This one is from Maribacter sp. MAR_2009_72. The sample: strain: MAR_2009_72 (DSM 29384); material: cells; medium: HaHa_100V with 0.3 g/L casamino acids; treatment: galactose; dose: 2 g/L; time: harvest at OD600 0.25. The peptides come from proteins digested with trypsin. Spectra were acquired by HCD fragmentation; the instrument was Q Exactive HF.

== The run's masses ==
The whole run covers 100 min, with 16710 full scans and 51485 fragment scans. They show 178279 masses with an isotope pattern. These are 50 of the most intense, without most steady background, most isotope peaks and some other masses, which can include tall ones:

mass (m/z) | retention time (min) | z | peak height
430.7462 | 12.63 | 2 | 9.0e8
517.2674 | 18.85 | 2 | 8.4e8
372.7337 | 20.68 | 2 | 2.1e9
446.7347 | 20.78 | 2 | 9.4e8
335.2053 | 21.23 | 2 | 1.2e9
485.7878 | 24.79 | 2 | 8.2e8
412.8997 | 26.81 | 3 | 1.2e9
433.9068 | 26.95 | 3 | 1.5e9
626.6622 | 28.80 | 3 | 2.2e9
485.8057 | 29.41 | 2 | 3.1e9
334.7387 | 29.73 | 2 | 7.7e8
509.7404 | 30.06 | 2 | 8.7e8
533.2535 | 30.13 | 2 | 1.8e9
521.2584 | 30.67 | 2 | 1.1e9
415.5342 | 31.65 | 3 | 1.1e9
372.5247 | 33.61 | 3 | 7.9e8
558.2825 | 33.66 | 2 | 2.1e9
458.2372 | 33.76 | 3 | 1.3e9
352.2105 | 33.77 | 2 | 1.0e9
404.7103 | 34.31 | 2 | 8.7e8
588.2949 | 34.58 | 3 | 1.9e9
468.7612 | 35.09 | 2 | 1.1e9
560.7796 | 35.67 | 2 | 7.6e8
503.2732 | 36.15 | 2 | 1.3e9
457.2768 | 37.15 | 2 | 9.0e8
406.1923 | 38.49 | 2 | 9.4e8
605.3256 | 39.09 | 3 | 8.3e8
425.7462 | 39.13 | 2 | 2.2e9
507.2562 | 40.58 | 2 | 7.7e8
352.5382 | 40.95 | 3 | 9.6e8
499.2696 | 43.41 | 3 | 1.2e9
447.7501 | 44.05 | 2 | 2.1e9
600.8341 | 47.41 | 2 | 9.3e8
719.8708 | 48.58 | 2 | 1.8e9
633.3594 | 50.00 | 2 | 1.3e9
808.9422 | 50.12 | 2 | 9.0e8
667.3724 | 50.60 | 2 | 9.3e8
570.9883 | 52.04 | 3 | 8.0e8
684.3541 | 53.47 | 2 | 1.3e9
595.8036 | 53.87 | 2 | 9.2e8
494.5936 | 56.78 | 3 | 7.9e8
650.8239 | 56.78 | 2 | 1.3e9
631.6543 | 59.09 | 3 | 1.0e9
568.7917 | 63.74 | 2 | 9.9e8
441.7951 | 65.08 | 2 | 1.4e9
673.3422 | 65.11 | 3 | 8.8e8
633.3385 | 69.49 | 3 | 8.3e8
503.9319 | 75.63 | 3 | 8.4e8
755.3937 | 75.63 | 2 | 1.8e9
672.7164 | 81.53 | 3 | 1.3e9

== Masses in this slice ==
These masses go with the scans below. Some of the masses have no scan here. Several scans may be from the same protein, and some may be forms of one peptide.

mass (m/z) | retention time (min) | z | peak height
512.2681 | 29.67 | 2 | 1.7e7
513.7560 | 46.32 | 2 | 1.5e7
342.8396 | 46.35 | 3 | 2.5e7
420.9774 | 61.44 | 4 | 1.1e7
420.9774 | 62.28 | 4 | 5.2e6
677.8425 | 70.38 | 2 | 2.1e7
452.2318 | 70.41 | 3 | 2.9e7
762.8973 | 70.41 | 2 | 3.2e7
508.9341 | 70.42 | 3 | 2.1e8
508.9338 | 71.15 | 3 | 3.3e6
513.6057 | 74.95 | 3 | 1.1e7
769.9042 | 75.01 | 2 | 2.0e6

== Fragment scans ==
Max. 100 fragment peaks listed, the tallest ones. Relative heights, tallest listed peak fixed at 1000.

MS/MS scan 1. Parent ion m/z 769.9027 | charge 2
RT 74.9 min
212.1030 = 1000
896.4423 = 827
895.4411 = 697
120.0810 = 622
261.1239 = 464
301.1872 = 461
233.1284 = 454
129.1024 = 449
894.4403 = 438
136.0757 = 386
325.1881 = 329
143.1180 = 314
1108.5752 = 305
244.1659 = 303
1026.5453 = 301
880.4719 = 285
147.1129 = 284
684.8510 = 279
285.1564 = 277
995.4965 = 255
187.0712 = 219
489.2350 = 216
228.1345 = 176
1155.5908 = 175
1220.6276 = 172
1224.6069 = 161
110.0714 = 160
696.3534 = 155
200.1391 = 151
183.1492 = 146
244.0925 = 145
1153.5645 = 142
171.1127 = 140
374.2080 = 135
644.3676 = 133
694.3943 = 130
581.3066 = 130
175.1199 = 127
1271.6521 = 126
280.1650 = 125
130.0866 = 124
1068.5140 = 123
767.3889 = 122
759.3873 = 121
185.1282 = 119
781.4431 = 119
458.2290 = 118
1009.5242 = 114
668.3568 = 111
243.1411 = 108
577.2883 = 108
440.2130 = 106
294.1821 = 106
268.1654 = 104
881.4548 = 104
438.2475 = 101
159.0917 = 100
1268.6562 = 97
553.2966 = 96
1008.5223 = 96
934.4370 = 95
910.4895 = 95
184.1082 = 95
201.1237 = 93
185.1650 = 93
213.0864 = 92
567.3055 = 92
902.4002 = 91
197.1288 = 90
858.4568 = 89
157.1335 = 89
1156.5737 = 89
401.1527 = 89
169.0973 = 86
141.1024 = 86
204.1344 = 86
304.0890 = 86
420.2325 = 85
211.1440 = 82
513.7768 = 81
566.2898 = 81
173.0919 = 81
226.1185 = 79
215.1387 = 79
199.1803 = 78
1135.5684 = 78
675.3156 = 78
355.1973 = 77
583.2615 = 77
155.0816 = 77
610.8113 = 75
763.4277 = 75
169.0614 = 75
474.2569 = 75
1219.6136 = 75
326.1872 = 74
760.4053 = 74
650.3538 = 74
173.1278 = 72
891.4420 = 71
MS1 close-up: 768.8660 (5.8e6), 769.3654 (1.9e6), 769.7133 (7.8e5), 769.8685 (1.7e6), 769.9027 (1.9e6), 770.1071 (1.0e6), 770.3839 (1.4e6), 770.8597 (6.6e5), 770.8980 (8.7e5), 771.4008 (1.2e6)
Fragment ions: y1 +K (147.1129); y2 +G (204.1344); y3 +P (301.1872); y4 +H (438.2475); y5 +E(me) (581.3066); y6 +I (694.3943); y7 +W (880.4719); y8 +D (995.4965); y9 +L (1108.5752); y10 +Y (1271.6521); y11^2 +P (684.8510); b2 +GI (171.1127); b3 +P (268.1654); y1-18 (129.1024); y1-17 (130.0866); y4-18 (420.2325); b10-18^2 (610.8113); a2 (143.1180); internal IPY (374.2080); internal PYLD (489.2350); internal PYLDW (675.3156); H immonium (110.0714); Y immonium (136.0757); W immonium (159.0917)
Ranking:
#1 GIPYLDWIE(me)HPGK (fairly confident)

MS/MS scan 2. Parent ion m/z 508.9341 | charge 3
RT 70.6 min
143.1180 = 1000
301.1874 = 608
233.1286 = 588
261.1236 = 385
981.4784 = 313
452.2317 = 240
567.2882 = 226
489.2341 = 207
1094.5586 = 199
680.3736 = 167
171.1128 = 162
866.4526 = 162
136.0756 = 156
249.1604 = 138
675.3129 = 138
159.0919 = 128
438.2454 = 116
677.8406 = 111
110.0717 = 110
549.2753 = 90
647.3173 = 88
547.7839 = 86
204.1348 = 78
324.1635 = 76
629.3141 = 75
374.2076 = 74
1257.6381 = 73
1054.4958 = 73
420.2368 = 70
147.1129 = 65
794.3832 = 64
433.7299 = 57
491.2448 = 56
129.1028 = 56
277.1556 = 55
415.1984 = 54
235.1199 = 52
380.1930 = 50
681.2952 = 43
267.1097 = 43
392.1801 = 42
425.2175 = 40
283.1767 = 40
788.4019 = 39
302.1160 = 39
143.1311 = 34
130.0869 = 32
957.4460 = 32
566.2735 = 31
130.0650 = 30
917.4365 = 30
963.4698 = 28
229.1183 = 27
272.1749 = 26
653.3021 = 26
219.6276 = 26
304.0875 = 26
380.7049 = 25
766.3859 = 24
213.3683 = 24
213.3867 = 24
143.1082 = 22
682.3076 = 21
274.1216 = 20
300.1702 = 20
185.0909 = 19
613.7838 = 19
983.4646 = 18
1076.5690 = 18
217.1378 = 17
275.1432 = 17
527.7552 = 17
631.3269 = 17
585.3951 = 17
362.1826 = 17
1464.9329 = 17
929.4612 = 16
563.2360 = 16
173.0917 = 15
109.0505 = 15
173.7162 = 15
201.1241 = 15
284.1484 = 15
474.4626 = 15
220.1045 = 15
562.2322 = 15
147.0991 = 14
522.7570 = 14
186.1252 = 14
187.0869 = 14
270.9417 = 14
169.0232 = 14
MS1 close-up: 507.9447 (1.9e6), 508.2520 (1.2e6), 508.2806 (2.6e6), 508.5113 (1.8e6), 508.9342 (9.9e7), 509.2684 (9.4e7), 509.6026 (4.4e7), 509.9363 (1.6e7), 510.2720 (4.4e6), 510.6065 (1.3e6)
Relative to scan 1, the neutral mass is about 14.01 Da lighter. Recurring here: that scan's b2, y1, y2, y3 and y4. Shifted by that mass: scan 1's y5 to 567.2882, y6 to 680.3736, y7 to 866.4526, y8 to 981.4784, y9 to 1094.5586.
Fragment ions: y1 +K (147.1129); y2 +G (204.1348); y3 +P (301.1874); y4 +H (438.2454); y4^2 (219.6276); y5 +E (567.2882); y5^2 (284.1484); y6 +I (680.3736); y7 +W (866.4526); y7^2 (433.7299); y8 +D (981.4784); y8^2 (491.2448); y9 +L (1094.5586); y9^2 (547.7839); y10 +Y (1257.6381); y10^2 (629.3141); y11^2 +P (677.8406); y11^3 (452.2317); b2 +GI (171.1128); y1-18 (129.1028); y1-17 (130.0869); y2-18 (186.1252); y3-18 (283.1767); y4-18 (420.2368); y5-18 (549.2753); y5-18^2 (275.1432); y7-17^2 (425.2175); y8-18 (963.4698); a2 (143.1180); internal LD-28 (201.1241); internal LD (229.1183); internal PY-28 (233.1286); internal HP (235.1199); internal YL-28 (249.1604); internal PY (261.1236); internal EH (267.1097); internal WI-28 (272.1749); internal YL (277.1556); internal WI (300.1702); internal DW (302.1160); internal IEH-18 (362.1826); internal IPY (374.2076); internal IEH (380.1930); internal YLD (392.1801); internal LDW (415.1984); internal PYLD (489.2341); internal WIEH (566.2735); internal PYLDW (675.3129); internal PYLDWI (788.4019); H immonium (110.0717); Y immonium (136.0756); W immonium (159.0919)
Ranking:
#1 GIPYLDWIEHPGK (confident)

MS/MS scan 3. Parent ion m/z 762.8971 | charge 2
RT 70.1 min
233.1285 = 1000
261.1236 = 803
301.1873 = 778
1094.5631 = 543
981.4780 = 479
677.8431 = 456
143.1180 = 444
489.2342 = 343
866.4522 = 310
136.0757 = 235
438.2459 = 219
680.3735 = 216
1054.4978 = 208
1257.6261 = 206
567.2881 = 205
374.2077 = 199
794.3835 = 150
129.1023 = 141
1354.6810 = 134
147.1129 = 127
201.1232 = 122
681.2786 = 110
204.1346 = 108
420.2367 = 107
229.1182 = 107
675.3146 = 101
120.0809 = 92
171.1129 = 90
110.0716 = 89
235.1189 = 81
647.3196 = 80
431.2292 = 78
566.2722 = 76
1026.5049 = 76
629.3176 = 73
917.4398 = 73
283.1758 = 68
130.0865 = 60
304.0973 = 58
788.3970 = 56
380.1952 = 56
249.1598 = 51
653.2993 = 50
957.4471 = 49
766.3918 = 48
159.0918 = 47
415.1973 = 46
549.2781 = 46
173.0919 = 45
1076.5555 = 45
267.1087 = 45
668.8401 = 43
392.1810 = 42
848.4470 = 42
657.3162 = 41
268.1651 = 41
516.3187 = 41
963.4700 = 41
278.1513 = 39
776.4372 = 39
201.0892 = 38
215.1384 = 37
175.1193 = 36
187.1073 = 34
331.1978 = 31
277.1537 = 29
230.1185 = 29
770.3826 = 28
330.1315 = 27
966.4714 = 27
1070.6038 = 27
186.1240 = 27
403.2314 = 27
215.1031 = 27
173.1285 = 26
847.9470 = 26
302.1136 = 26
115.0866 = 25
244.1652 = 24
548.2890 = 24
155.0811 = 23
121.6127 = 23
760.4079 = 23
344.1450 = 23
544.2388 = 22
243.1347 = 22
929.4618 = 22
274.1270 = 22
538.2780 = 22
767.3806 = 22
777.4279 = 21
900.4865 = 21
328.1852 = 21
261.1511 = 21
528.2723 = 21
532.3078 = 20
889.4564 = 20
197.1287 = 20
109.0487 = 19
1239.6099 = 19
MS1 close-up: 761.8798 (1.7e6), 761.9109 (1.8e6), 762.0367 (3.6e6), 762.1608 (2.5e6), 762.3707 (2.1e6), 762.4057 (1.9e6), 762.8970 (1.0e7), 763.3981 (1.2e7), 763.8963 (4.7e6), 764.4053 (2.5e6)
The same neutral mass as scan 2, at another charge and at about the same time. Recurring here: scan 2's y5, y6, y7, y8, y9, y10, y10^2 and y11^2.
Fragment ions: y1 +K (147.1129); y2 +G (204.1346); y3 +P (301.1873); y4 +H (438.2459); y5 +E (567.2881); y6 +I (680.3735); y7 +W (866.4522); y8 +D (981.4780); y9 +L (1094.5631); y10 +Y (1257.6261); y10^2 (629.3176); y11 +P (1354.6810); y11^2 (677.8431); b2 +GI (171.1129); b3 +P (268.1651); b4 +Y (431.2292); y1-18 (129.1023); y1-17 (130.0865); y2-18 (186.1240); y2-17 (187.1073); y3-18 (283.1758); y4-18 (420.2367); y5-18 (549.2781); y7-18 (848.4470); y8-18 (963.4700); y9-18 (1076.5555); y10-18 (1239.6099); y11-18^2 (668.8401); a2 (143.1180); a4 (403.2314); internal PG (155.0811); internal LD-28 (201.1232); internal IE-28 (215.1384); internal LD (229.1182); internal PY-28 (233.1285); internal HP (235.1189); internal IE (243.1347); internal YL-28 (249.1598); internal PY (261.1236); internal EH (267.1087); internal YL (277.1537); internal DW (302.1136); internal IPY (374.2077); internal IEH (380.1952); internal YLD (392.1810); internal LDW (415.1973); internal PYLD (489.2342); internal DWIE (544.2388); internal WIEH (566.2722); internal PYLDW (675.3146); internal PYLDWI (788.3970); H immonium (110.0716); Y immonium (136.0757); W immonium (159.0918)
Ranking:
#1 GIPYLDWIEHPGK (confident)

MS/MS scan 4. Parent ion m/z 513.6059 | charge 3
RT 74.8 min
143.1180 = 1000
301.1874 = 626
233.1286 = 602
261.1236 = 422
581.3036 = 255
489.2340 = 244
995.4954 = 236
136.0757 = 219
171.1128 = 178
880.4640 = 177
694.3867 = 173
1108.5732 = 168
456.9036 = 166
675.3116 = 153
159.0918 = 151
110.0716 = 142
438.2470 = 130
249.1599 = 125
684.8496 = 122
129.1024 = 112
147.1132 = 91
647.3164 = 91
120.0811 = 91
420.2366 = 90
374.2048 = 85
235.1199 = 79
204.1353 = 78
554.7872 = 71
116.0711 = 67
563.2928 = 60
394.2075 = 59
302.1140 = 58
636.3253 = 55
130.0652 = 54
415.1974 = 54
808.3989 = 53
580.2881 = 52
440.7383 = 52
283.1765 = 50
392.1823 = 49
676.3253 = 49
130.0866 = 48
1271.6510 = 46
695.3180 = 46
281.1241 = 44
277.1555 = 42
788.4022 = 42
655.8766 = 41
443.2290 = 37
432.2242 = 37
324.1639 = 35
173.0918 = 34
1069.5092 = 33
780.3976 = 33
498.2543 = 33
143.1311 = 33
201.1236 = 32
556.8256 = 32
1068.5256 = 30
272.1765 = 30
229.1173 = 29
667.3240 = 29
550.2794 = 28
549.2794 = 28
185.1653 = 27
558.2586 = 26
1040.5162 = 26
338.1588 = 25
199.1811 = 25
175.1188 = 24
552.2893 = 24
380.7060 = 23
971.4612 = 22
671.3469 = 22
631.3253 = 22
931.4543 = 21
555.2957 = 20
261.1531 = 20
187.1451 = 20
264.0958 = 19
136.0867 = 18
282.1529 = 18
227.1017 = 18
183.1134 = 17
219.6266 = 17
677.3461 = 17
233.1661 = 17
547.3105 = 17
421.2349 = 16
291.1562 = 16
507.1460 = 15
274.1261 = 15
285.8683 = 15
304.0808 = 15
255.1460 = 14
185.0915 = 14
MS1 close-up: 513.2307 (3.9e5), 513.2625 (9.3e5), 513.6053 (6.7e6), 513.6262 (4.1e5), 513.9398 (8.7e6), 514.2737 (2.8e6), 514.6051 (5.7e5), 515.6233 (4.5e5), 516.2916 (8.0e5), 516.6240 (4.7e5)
The same neutral mass as scan 1, in a different charge state and at about the same time. Shared peaks include that scan's y4, y5, y6, y7, y8, y9, y10 and y11^2.
Fragment ions: y1 +K (147.1132); y2 +G (204.1353); y3 +P (301.1874); y4 +H (438.2470); y4^2 (219.6266); y5 +E(me) (581.3036); y5^2 (291.1562); y6 +I (694.3867); y7 +W (880.4640); y7^2 (440.7383); y8 +D (995.4954); y8^2 (498.2543); y9 +L (1108.5732); y9^2 (554.7872); y10 +Y (1271.6510); y10^2 (636.3253); y11^2 +P (684.8496); y11^3 (456.9036); b2 +GI (171.1128); y1-18 (129.1024); y1-17 (130.0866); y3-18 (283.1765); y4-18 (420.2366); y5-18 (563.2928); y5-18^2 (282.1529); y7-17^2 (432.2242); a2 (143.1180); internal LD-28 (201.1236); internal LD (229.1173); internal PY-28 (233.1286); internal HP (235.1199); internal YL-28 (249.1599); internal PY (261.1236); internal YL (277.1555); internal E(me)H (281.1241); internal DW (302.1140); internal IPY (374.2048); internal YLD (392.1823); internal IE(me)H (394.2075); internal LDW (415.1974); internal WIE(me) (443.2290); internal PYLD (489.2340); internal DWIE(me) (558.2586); internal WIE(me)H (580.2881); internal PYLDW (675.3116); internal PYLDWI (788.4022); H immonium (110.0716); Y immonium (136.0757); W immonium (159.0918)
Ranking:
#1 GIPYLDWIE(me)HPGK (fairly confident)

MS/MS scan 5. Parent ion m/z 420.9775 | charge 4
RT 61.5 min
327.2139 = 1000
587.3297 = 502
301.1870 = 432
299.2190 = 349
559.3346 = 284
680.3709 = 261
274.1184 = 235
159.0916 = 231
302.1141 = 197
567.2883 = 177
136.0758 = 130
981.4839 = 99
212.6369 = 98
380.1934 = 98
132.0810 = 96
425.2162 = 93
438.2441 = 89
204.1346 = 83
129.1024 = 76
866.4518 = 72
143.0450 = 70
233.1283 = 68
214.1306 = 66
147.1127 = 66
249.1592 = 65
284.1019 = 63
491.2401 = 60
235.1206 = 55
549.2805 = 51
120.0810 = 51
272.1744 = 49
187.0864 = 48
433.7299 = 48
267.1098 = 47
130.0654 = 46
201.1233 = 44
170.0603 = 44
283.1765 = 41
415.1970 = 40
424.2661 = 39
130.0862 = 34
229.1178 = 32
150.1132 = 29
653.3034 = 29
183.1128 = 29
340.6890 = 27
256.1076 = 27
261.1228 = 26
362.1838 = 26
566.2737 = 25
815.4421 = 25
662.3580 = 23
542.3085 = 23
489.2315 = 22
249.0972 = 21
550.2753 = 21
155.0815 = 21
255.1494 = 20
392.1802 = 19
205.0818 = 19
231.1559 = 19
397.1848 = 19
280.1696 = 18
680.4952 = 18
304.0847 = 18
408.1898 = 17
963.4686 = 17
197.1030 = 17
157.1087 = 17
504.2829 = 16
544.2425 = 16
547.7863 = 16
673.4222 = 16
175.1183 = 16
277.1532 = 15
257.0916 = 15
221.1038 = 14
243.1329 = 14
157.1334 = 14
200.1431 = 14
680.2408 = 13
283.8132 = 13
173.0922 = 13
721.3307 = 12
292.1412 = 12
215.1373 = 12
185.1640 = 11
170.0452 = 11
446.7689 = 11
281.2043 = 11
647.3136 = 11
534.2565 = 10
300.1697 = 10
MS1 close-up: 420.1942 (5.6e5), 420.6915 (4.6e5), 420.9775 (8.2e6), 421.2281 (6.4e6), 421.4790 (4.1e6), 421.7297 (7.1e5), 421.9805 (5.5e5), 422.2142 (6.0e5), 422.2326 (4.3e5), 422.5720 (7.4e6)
Against scan 2, the neutral mass is about 156.10 Da heavier. Recurring here: scan 2's y4, y5, y6, y7, y7^2, y8, y8^2 and y9^2. Moved by the same mass: scan 2's b2 to 327.2139 (b3 here).
Fragment ions: y1 +K (147.1127); y2 +G (204.1346); y3 +P (301.1870); y4 +H (438.2441); y5 +E (567.2883); y6 +I (680.3709); y6^2 (340.6890); y7 +W (866.4518); y7^2 (433.7299); y8 +D (981.4839); y8^2 (491.2401); y9^2 +L (547.7863); b2 +RG (214.1306); b3 +I (327.2139); b4 +P (424.2661); b4^2 (212.6369); b5 +Y (587.3297); b7 +LD (815.4421); y1-18 (129.1024); y1-17 (130.0862); y3-18 (283.1765); y5-18 (549.2805); y6-18 (662.3580); y7-17^2 (425.2162); y8-18 (963.4686); b2-17 (197.1030); a3 (299.2190); a5 (559.3346); internal PG (155.0815); internal LD-28 (201.1233); internal IE-28 (215.1373); internal LD (229.1178); internal PY-28 (233.1283); internal HP (235.1206); internal IE (243.1329); internal EH-18 (249.0972); internal YL-28 (249.1592); internal PY (261.1228); internal EH (267.1098); internal WI-28 (272.1744); internal DW-28 (274.1184); internal YL (277.1532); internal HPG (292.1412); internal WI (300.1697); internal DW (302.1141); internal IEH-18 (362.1838); internal IEH (380.1934); internal YLD (392.1802); internal LDW (415.1970); internal PYLD (489.2315); internal DWIE (544.2425); internal WIEH (566.2737); Y immonium (136.0758); W immonium (159.0916)
Ranking:
#1 RGIPYLDWIEHPGK (confident)

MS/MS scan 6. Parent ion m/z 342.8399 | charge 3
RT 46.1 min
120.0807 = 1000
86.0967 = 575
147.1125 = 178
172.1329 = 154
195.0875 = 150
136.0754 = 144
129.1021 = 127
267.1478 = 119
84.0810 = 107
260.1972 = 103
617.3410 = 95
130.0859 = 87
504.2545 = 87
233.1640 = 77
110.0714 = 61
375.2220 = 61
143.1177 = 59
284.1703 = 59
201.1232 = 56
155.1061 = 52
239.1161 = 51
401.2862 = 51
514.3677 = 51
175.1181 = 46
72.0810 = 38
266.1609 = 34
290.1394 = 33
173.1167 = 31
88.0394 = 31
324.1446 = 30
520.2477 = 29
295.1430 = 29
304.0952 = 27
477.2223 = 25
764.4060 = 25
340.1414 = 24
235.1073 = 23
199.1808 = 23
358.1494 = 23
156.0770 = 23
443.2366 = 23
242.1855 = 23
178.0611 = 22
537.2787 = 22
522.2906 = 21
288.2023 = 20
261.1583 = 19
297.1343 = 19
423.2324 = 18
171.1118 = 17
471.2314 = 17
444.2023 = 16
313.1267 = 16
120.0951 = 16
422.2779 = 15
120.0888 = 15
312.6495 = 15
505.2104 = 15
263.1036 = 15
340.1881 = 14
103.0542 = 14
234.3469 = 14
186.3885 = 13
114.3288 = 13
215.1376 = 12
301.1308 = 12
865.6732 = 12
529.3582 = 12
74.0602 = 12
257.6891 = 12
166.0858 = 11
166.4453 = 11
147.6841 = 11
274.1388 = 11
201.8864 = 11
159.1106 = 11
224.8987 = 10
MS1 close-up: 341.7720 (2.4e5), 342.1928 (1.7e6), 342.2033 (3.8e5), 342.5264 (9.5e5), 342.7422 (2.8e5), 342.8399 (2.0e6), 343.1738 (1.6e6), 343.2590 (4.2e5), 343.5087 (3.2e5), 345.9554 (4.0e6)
Fragment ions: y1 +K (147.1125); y1^2 (74.0602); y2 +L (260.1972); y3 +D (375.2220); y4 +F (522.2906); b2 +GH (195.0875); b4 +FY (505.2104); y1-18 (129.1021); y1-17 (130.0859); y2-18 (242.1855); b3-18 (324.1446); a4 (477.2223); internal FD-28 (235.1073); internal FD (263.1036); K-17 immonium (84.0810); L/I immonium (86.0967); D immonium (88.0394); H immonium (110.0714); F immonium (120.0807); Y immonium (136.0754)
Ranking:
#1 GHFYFDLK (confident)

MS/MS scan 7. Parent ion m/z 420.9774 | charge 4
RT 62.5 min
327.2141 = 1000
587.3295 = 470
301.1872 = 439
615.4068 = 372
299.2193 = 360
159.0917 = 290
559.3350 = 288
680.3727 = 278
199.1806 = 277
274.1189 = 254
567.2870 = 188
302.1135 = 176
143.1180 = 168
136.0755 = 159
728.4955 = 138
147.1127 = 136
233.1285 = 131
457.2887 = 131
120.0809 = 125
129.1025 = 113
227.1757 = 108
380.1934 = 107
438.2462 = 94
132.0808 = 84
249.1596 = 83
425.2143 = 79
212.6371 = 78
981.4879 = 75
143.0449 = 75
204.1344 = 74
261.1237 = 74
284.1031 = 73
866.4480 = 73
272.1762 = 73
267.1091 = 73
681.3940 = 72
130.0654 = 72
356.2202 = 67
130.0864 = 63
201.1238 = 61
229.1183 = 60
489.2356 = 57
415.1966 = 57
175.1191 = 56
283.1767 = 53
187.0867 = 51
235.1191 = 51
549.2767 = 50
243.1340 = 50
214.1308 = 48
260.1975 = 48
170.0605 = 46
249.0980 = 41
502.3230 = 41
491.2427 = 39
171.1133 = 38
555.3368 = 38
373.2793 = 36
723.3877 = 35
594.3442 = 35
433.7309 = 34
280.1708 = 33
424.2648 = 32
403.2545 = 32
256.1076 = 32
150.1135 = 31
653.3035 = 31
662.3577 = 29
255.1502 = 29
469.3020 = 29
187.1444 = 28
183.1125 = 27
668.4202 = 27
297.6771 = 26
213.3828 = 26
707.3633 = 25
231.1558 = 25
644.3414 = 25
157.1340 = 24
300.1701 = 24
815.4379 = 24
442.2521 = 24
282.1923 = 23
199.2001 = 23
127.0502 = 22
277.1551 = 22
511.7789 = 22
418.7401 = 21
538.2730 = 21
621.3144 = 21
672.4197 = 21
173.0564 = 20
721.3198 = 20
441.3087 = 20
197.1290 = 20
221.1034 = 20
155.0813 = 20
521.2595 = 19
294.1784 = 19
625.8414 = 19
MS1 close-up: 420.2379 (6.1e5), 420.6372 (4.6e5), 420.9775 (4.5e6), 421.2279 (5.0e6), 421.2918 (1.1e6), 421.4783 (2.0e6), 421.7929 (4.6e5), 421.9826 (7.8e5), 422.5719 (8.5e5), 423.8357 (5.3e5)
The same precursor as scan 5. The peaks in common include scan 5's y3, y4, y5, y6, y7, y7^2, y8 and y8^2.
Fragment ions: y1 +K (147.1127); y2 +G (204.1344); y3 +P (301.1872); y4 +H (438.2462); y5 +E (567.2870); y6 +I (680.3727); y7 +W (866.4480); y7^2 (433.7309); y8 +D (981.4879); y8^2 (491.2427); b2 +RG (214.1308); b3 +I (327.2141); b4 +P (424.2648); b4^2 (212.6371); b5 +Y (587.3295); b7 +LD (815.4379); y1-18 (129.1025); y1-17 (130.0864); y3-18 (283.1767); y5-18 (549.2767); y6-18 (662.3577); y7-17^2 (425.2143); a3 (299.2193); a5 (559.3350); internal GI-28 (143.1180); internal PG (155.0813); internal GI (171.1133); internal LD-28 (201.1238); internal LD (229.1183); internal PY-28 (233.1285); internal HP (235.1191); internal IE (243.1340); internal EH-18 (249.0980); internal YL-28 (249.1596); internal PY (261.1237); internal EH (267.1091); internal WI-28 (272.1762); internal DW-28 (274.1189); internal YL (277.1551); internal WI (300.1701); internal DW (302.1135); internal IEH (380.1934); internal LDW (415.1966); internal PYLD (489.2356); Y immonium (136.0755); W immonium (159.0917)
Ranking:
#1 RGIPYLDWIEHPGK (confident)

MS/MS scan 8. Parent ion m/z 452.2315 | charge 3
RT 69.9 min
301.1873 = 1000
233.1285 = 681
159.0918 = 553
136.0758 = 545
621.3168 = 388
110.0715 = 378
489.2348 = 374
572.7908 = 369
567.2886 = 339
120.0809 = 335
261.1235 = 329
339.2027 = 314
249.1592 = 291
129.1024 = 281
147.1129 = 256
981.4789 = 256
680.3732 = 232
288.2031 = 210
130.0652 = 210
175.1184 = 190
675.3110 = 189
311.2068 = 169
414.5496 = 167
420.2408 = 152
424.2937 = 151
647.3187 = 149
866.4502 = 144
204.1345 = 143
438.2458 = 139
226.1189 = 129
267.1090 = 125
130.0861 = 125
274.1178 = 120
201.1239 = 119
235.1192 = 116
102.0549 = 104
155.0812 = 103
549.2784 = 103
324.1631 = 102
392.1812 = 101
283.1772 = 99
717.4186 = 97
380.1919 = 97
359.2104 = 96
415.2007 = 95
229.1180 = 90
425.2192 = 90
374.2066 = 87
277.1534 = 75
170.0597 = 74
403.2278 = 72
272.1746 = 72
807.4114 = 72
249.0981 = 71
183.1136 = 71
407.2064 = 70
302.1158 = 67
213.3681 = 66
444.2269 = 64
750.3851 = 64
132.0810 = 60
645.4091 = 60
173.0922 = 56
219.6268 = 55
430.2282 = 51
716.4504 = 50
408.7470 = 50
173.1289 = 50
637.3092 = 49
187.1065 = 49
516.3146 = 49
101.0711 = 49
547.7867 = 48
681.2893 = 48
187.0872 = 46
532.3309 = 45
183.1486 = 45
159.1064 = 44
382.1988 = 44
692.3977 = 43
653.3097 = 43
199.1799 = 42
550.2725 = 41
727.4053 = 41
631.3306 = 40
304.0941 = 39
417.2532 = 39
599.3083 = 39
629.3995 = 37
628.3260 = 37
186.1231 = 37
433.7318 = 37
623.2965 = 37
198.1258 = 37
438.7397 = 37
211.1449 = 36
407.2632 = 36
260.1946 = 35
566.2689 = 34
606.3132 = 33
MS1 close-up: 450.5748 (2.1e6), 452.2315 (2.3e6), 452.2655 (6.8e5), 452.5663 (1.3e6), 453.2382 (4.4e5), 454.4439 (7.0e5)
Relative to scan 3, this peptide measures about 170.11 Da lighter. The two peak together, so the shorter may have broken off the longer in the ion source. The peaks in common include scan 3's y1, y2, y3, y4, y5, y6, y7 and y8. Shifted by that mass: scan 3's b4 to 261.1235 (b2 here).
Fragment ions: y1 +K (147.1129); y2 +G (204.1345); y3 +P (301.1873); y4 +H (438.2458); y4^2 (219.6268); y5 +E (567.2886); y6 +I (680.3732); y7 +W (866.4502); y7^2 (433.7318); y8 +D (981.4789); y9^2 +L (547.7867); b2 +PY (261.1235); b3 +L (374.2066); b4 +D (489.2348); b5 +W (675.3110); y1-18 (129.1024); y1-17 (130.0861); y2-18 (186.1231); y2-17 (187.1065); y3-18 (283.1772); y5-18 (549.2784); y7-17^2 (425.2192); a2 (233.1285); a5 (647.3187); internal PG (155.0812); internal LD-28 (201.1239); internal LD (229.1180); internal HP (235.1192); internal EH-18 (249.0981); internal YL-28 (249.1592); internal EH (267.1090); internal DW-28 (274.1178); internal YL (277.1534); internal DW (302.1158); internal IEH (380.1919); internal YLD (392.1812); internal LDW (415.2007); internal WIEH (566.2689); E immonium (102.0549); H immonium (110.0715); Y immonium (136.0758); W immonium (159.0918)
Ranking:
#1 PYLDWIEHPGK (confident)

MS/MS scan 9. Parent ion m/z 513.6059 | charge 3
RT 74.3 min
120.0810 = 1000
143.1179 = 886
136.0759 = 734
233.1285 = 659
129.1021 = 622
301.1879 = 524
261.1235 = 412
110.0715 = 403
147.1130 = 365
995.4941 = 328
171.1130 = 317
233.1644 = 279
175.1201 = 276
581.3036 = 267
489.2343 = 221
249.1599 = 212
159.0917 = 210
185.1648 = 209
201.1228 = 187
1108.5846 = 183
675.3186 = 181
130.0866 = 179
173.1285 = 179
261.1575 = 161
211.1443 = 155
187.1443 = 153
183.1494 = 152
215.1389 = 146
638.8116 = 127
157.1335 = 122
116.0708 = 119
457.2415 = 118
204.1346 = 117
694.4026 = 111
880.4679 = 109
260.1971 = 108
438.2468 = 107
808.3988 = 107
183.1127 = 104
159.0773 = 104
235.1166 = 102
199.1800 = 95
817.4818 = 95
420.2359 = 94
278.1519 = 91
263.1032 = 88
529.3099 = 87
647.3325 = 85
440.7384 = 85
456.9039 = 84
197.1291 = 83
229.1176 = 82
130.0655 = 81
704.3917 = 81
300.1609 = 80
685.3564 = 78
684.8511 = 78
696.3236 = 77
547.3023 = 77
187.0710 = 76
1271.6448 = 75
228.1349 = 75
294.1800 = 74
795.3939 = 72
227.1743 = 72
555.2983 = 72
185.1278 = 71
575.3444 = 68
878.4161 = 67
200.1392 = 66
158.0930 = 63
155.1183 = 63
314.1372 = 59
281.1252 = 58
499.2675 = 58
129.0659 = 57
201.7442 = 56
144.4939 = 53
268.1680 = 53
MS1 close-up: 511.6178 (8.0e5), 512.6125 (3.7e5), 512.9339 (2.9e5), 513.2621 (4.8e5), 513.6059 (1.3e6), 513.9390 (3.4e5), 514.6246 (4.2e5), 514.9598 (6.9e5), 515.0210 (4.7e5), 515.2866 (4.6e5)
The same precursor as scan 4. The peaks in common include that scan's y5, y7, y7^2, y8, y9, y10, y11^2 and y11^3.
Fragment ions: y1 +K (147.1130); y2 +G (204.1346); y3 +P (301.1879); y4 +H (438.2468); y5 +E(me) (581.3036); y7 +WI (880.4679); y7^2 (440.7384); y8 +D (995.4941); y9 +L (1108.5846); y10 +Y (1271.6448); y11^2 +P (684.8511); y11^3 (456.9039); b2 +GI (171.1130); b3 +P (268.1680); y1-18 (129.1021); y1-17 (130.0866); y4-18 (420.2359); a2 (143.1179); internal PYLD (489.2343); internal PYLDW (675.3186); H immonium (110.0715); Y immonium (136.0759); W immonium (159.0917); y11^3+i (457.2415); y11^2+i (685.3564)
Ranking:
#1 GIPYLDWIE(me)HPGK (fairly confident)

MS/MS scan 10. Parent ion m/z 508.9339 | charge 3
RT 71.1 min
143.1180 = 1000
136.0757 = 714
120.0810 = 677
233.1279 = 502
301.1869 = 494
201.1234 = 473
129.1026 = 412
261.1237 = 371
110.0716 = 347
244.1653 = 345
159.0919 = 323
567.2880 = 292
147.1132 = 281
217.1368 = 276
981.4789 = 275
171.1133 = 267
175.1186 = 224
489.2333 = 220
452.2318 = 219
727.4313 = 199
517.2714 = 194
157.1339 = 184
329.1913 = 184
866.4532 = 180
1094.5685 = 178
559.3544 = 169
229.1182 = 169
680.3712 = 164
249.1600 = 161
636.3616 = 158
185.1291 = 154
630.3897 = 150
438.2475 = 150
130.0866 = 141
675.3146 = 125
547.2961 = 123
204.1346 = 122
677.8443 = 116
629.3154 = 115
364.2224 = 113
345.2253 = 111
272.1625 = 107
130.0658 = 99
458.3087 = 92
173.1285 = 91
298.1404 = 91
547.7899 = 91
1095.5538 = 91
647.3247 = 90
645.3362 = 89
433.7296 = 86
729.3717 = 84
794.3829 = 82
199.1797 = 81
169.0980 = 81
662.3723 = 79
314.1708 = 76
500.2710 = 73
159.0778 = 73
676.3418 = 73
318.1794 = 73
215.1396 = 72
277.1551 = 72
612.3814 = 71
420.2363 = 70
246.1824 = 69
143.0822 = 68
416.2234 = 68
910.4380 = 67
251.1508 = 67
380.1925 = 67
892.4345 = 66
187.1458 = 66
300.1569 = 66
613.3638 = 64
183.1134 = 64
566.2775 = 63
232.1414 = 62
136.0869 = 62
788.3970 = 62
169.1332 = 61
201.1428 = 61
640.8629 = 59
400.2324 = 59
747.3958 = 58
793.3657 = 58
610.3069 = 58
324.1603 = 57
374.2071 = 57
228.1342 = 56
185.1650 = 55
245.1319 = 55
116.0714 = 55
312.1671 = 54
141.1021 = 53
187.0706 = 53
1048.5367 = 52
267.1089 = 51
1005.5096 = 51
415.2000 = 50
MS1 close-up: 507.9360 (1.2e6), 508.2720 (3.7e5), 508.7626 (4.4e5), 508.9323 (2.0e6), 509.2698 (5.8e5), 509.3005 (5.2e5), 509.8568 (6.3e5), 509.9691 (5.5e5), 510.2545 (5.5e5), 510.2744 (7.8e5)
Same neutral mass as scan 3, at another charge. Shared peaks include scan 3's y4, y5, y6, y7, y8, y9, y10^2 and y11^2.
Fragment ions: y1 +K (147.1132); y2 +G (204.1346); y3 +P (301.1869); y4 +H (438.2475); y5 +E (567.2880); y6 +I (680.3712); y7 +W (866.4532); y7^2 (433.7296); y8 +D (981.4789); y9 +L (1094.5685); y9^2 (547.7899); y10^2 +Y (629.3154); y11^2 +P (677.8443); y11^3 (452.2318); b2 +GI (171.1133); y1-18 (129.1026); y1-17 (130.0866); y4-18 (420.2363); a2 (143.1180); internal IPY (374.2071); internal IEH (380.1925); internal LDW (415.2000); internal PYLD (489.2333); internal PYLDW (675.3146); internal PYLDWI (788.3970); H immonium (110.0716); Y immonium (136.0757); W immonium (159.0919)
Ranking:
#1 GIPYLDWIEHPGK (confident)

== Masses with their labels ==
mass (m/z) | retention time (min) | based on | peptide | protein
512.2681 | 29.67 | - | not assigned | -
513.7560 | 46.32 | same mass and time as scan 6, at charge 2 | GHFYFDLK | RagB/SusD family nutrient uptake outer membrane protein (A0ABU7IW30)
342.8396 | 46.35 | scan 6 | GHFYFDLK | RagB/SusD family nutrient uptake outer membrane protein (A0ABU7IW30)
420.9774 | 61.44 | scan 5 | RGIPYLDWIEHPGK | RagB/SusD family nutrient uptake outer membrane protein (A0ABU7IW30)
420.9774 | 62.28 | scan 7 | RGIPYLDWIEHPGK | RagB/SusD family nutrient uptake outer membrane protein (A0ABU7IW30)
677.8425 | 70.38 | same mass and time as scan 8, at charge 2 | PYLDWIEHPGK | RagB/SusD family nutrient uptake outer membrane protein (A0ABU7IW30)
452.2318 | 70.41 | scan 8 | PYLDWIEHPGK | RagB/SusD family nutrient uptake outer membrane protein (A0ABU7IW30)
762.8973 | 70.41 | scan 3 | GIPYLDWIEHPGK | RagB/SusD family nutrient uptake outer membrane protein (A0ABU7IW30)
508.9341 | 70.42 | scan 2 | GIPYLDWIEHPGK | RagB/SusD family nutrient uptake outer membrane protein (A0ABU7IW30)
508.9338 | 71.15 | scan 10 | GIPYLDWIEHPGK | RagB/SusD family nutrient uptake outer membrane protein (A0ABU7IW30)
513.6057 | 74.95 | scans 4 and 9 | GIPYLDWIE(me)HPGK | RagB/SusD family nutrient uptake outer membrane protein (A0ABU7IW30)
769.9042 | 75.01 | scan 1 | GIPYLDWIE(me)HPGK | RagB/SusD family nutrient uptake outer membrane protein (A0ABU7IW30)

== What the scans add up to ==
- Scans 1, 2, 3, 4, 5, 6, 7, 8, 9 and 10: 4 peptides of RagB/SusD family nutrient uptake outer membrane protein (V1I91_14015, A0ABU7IW30, Maribacter cobaltidurans). These scans cover residues 155-162 and 375-388 of its 580 residues.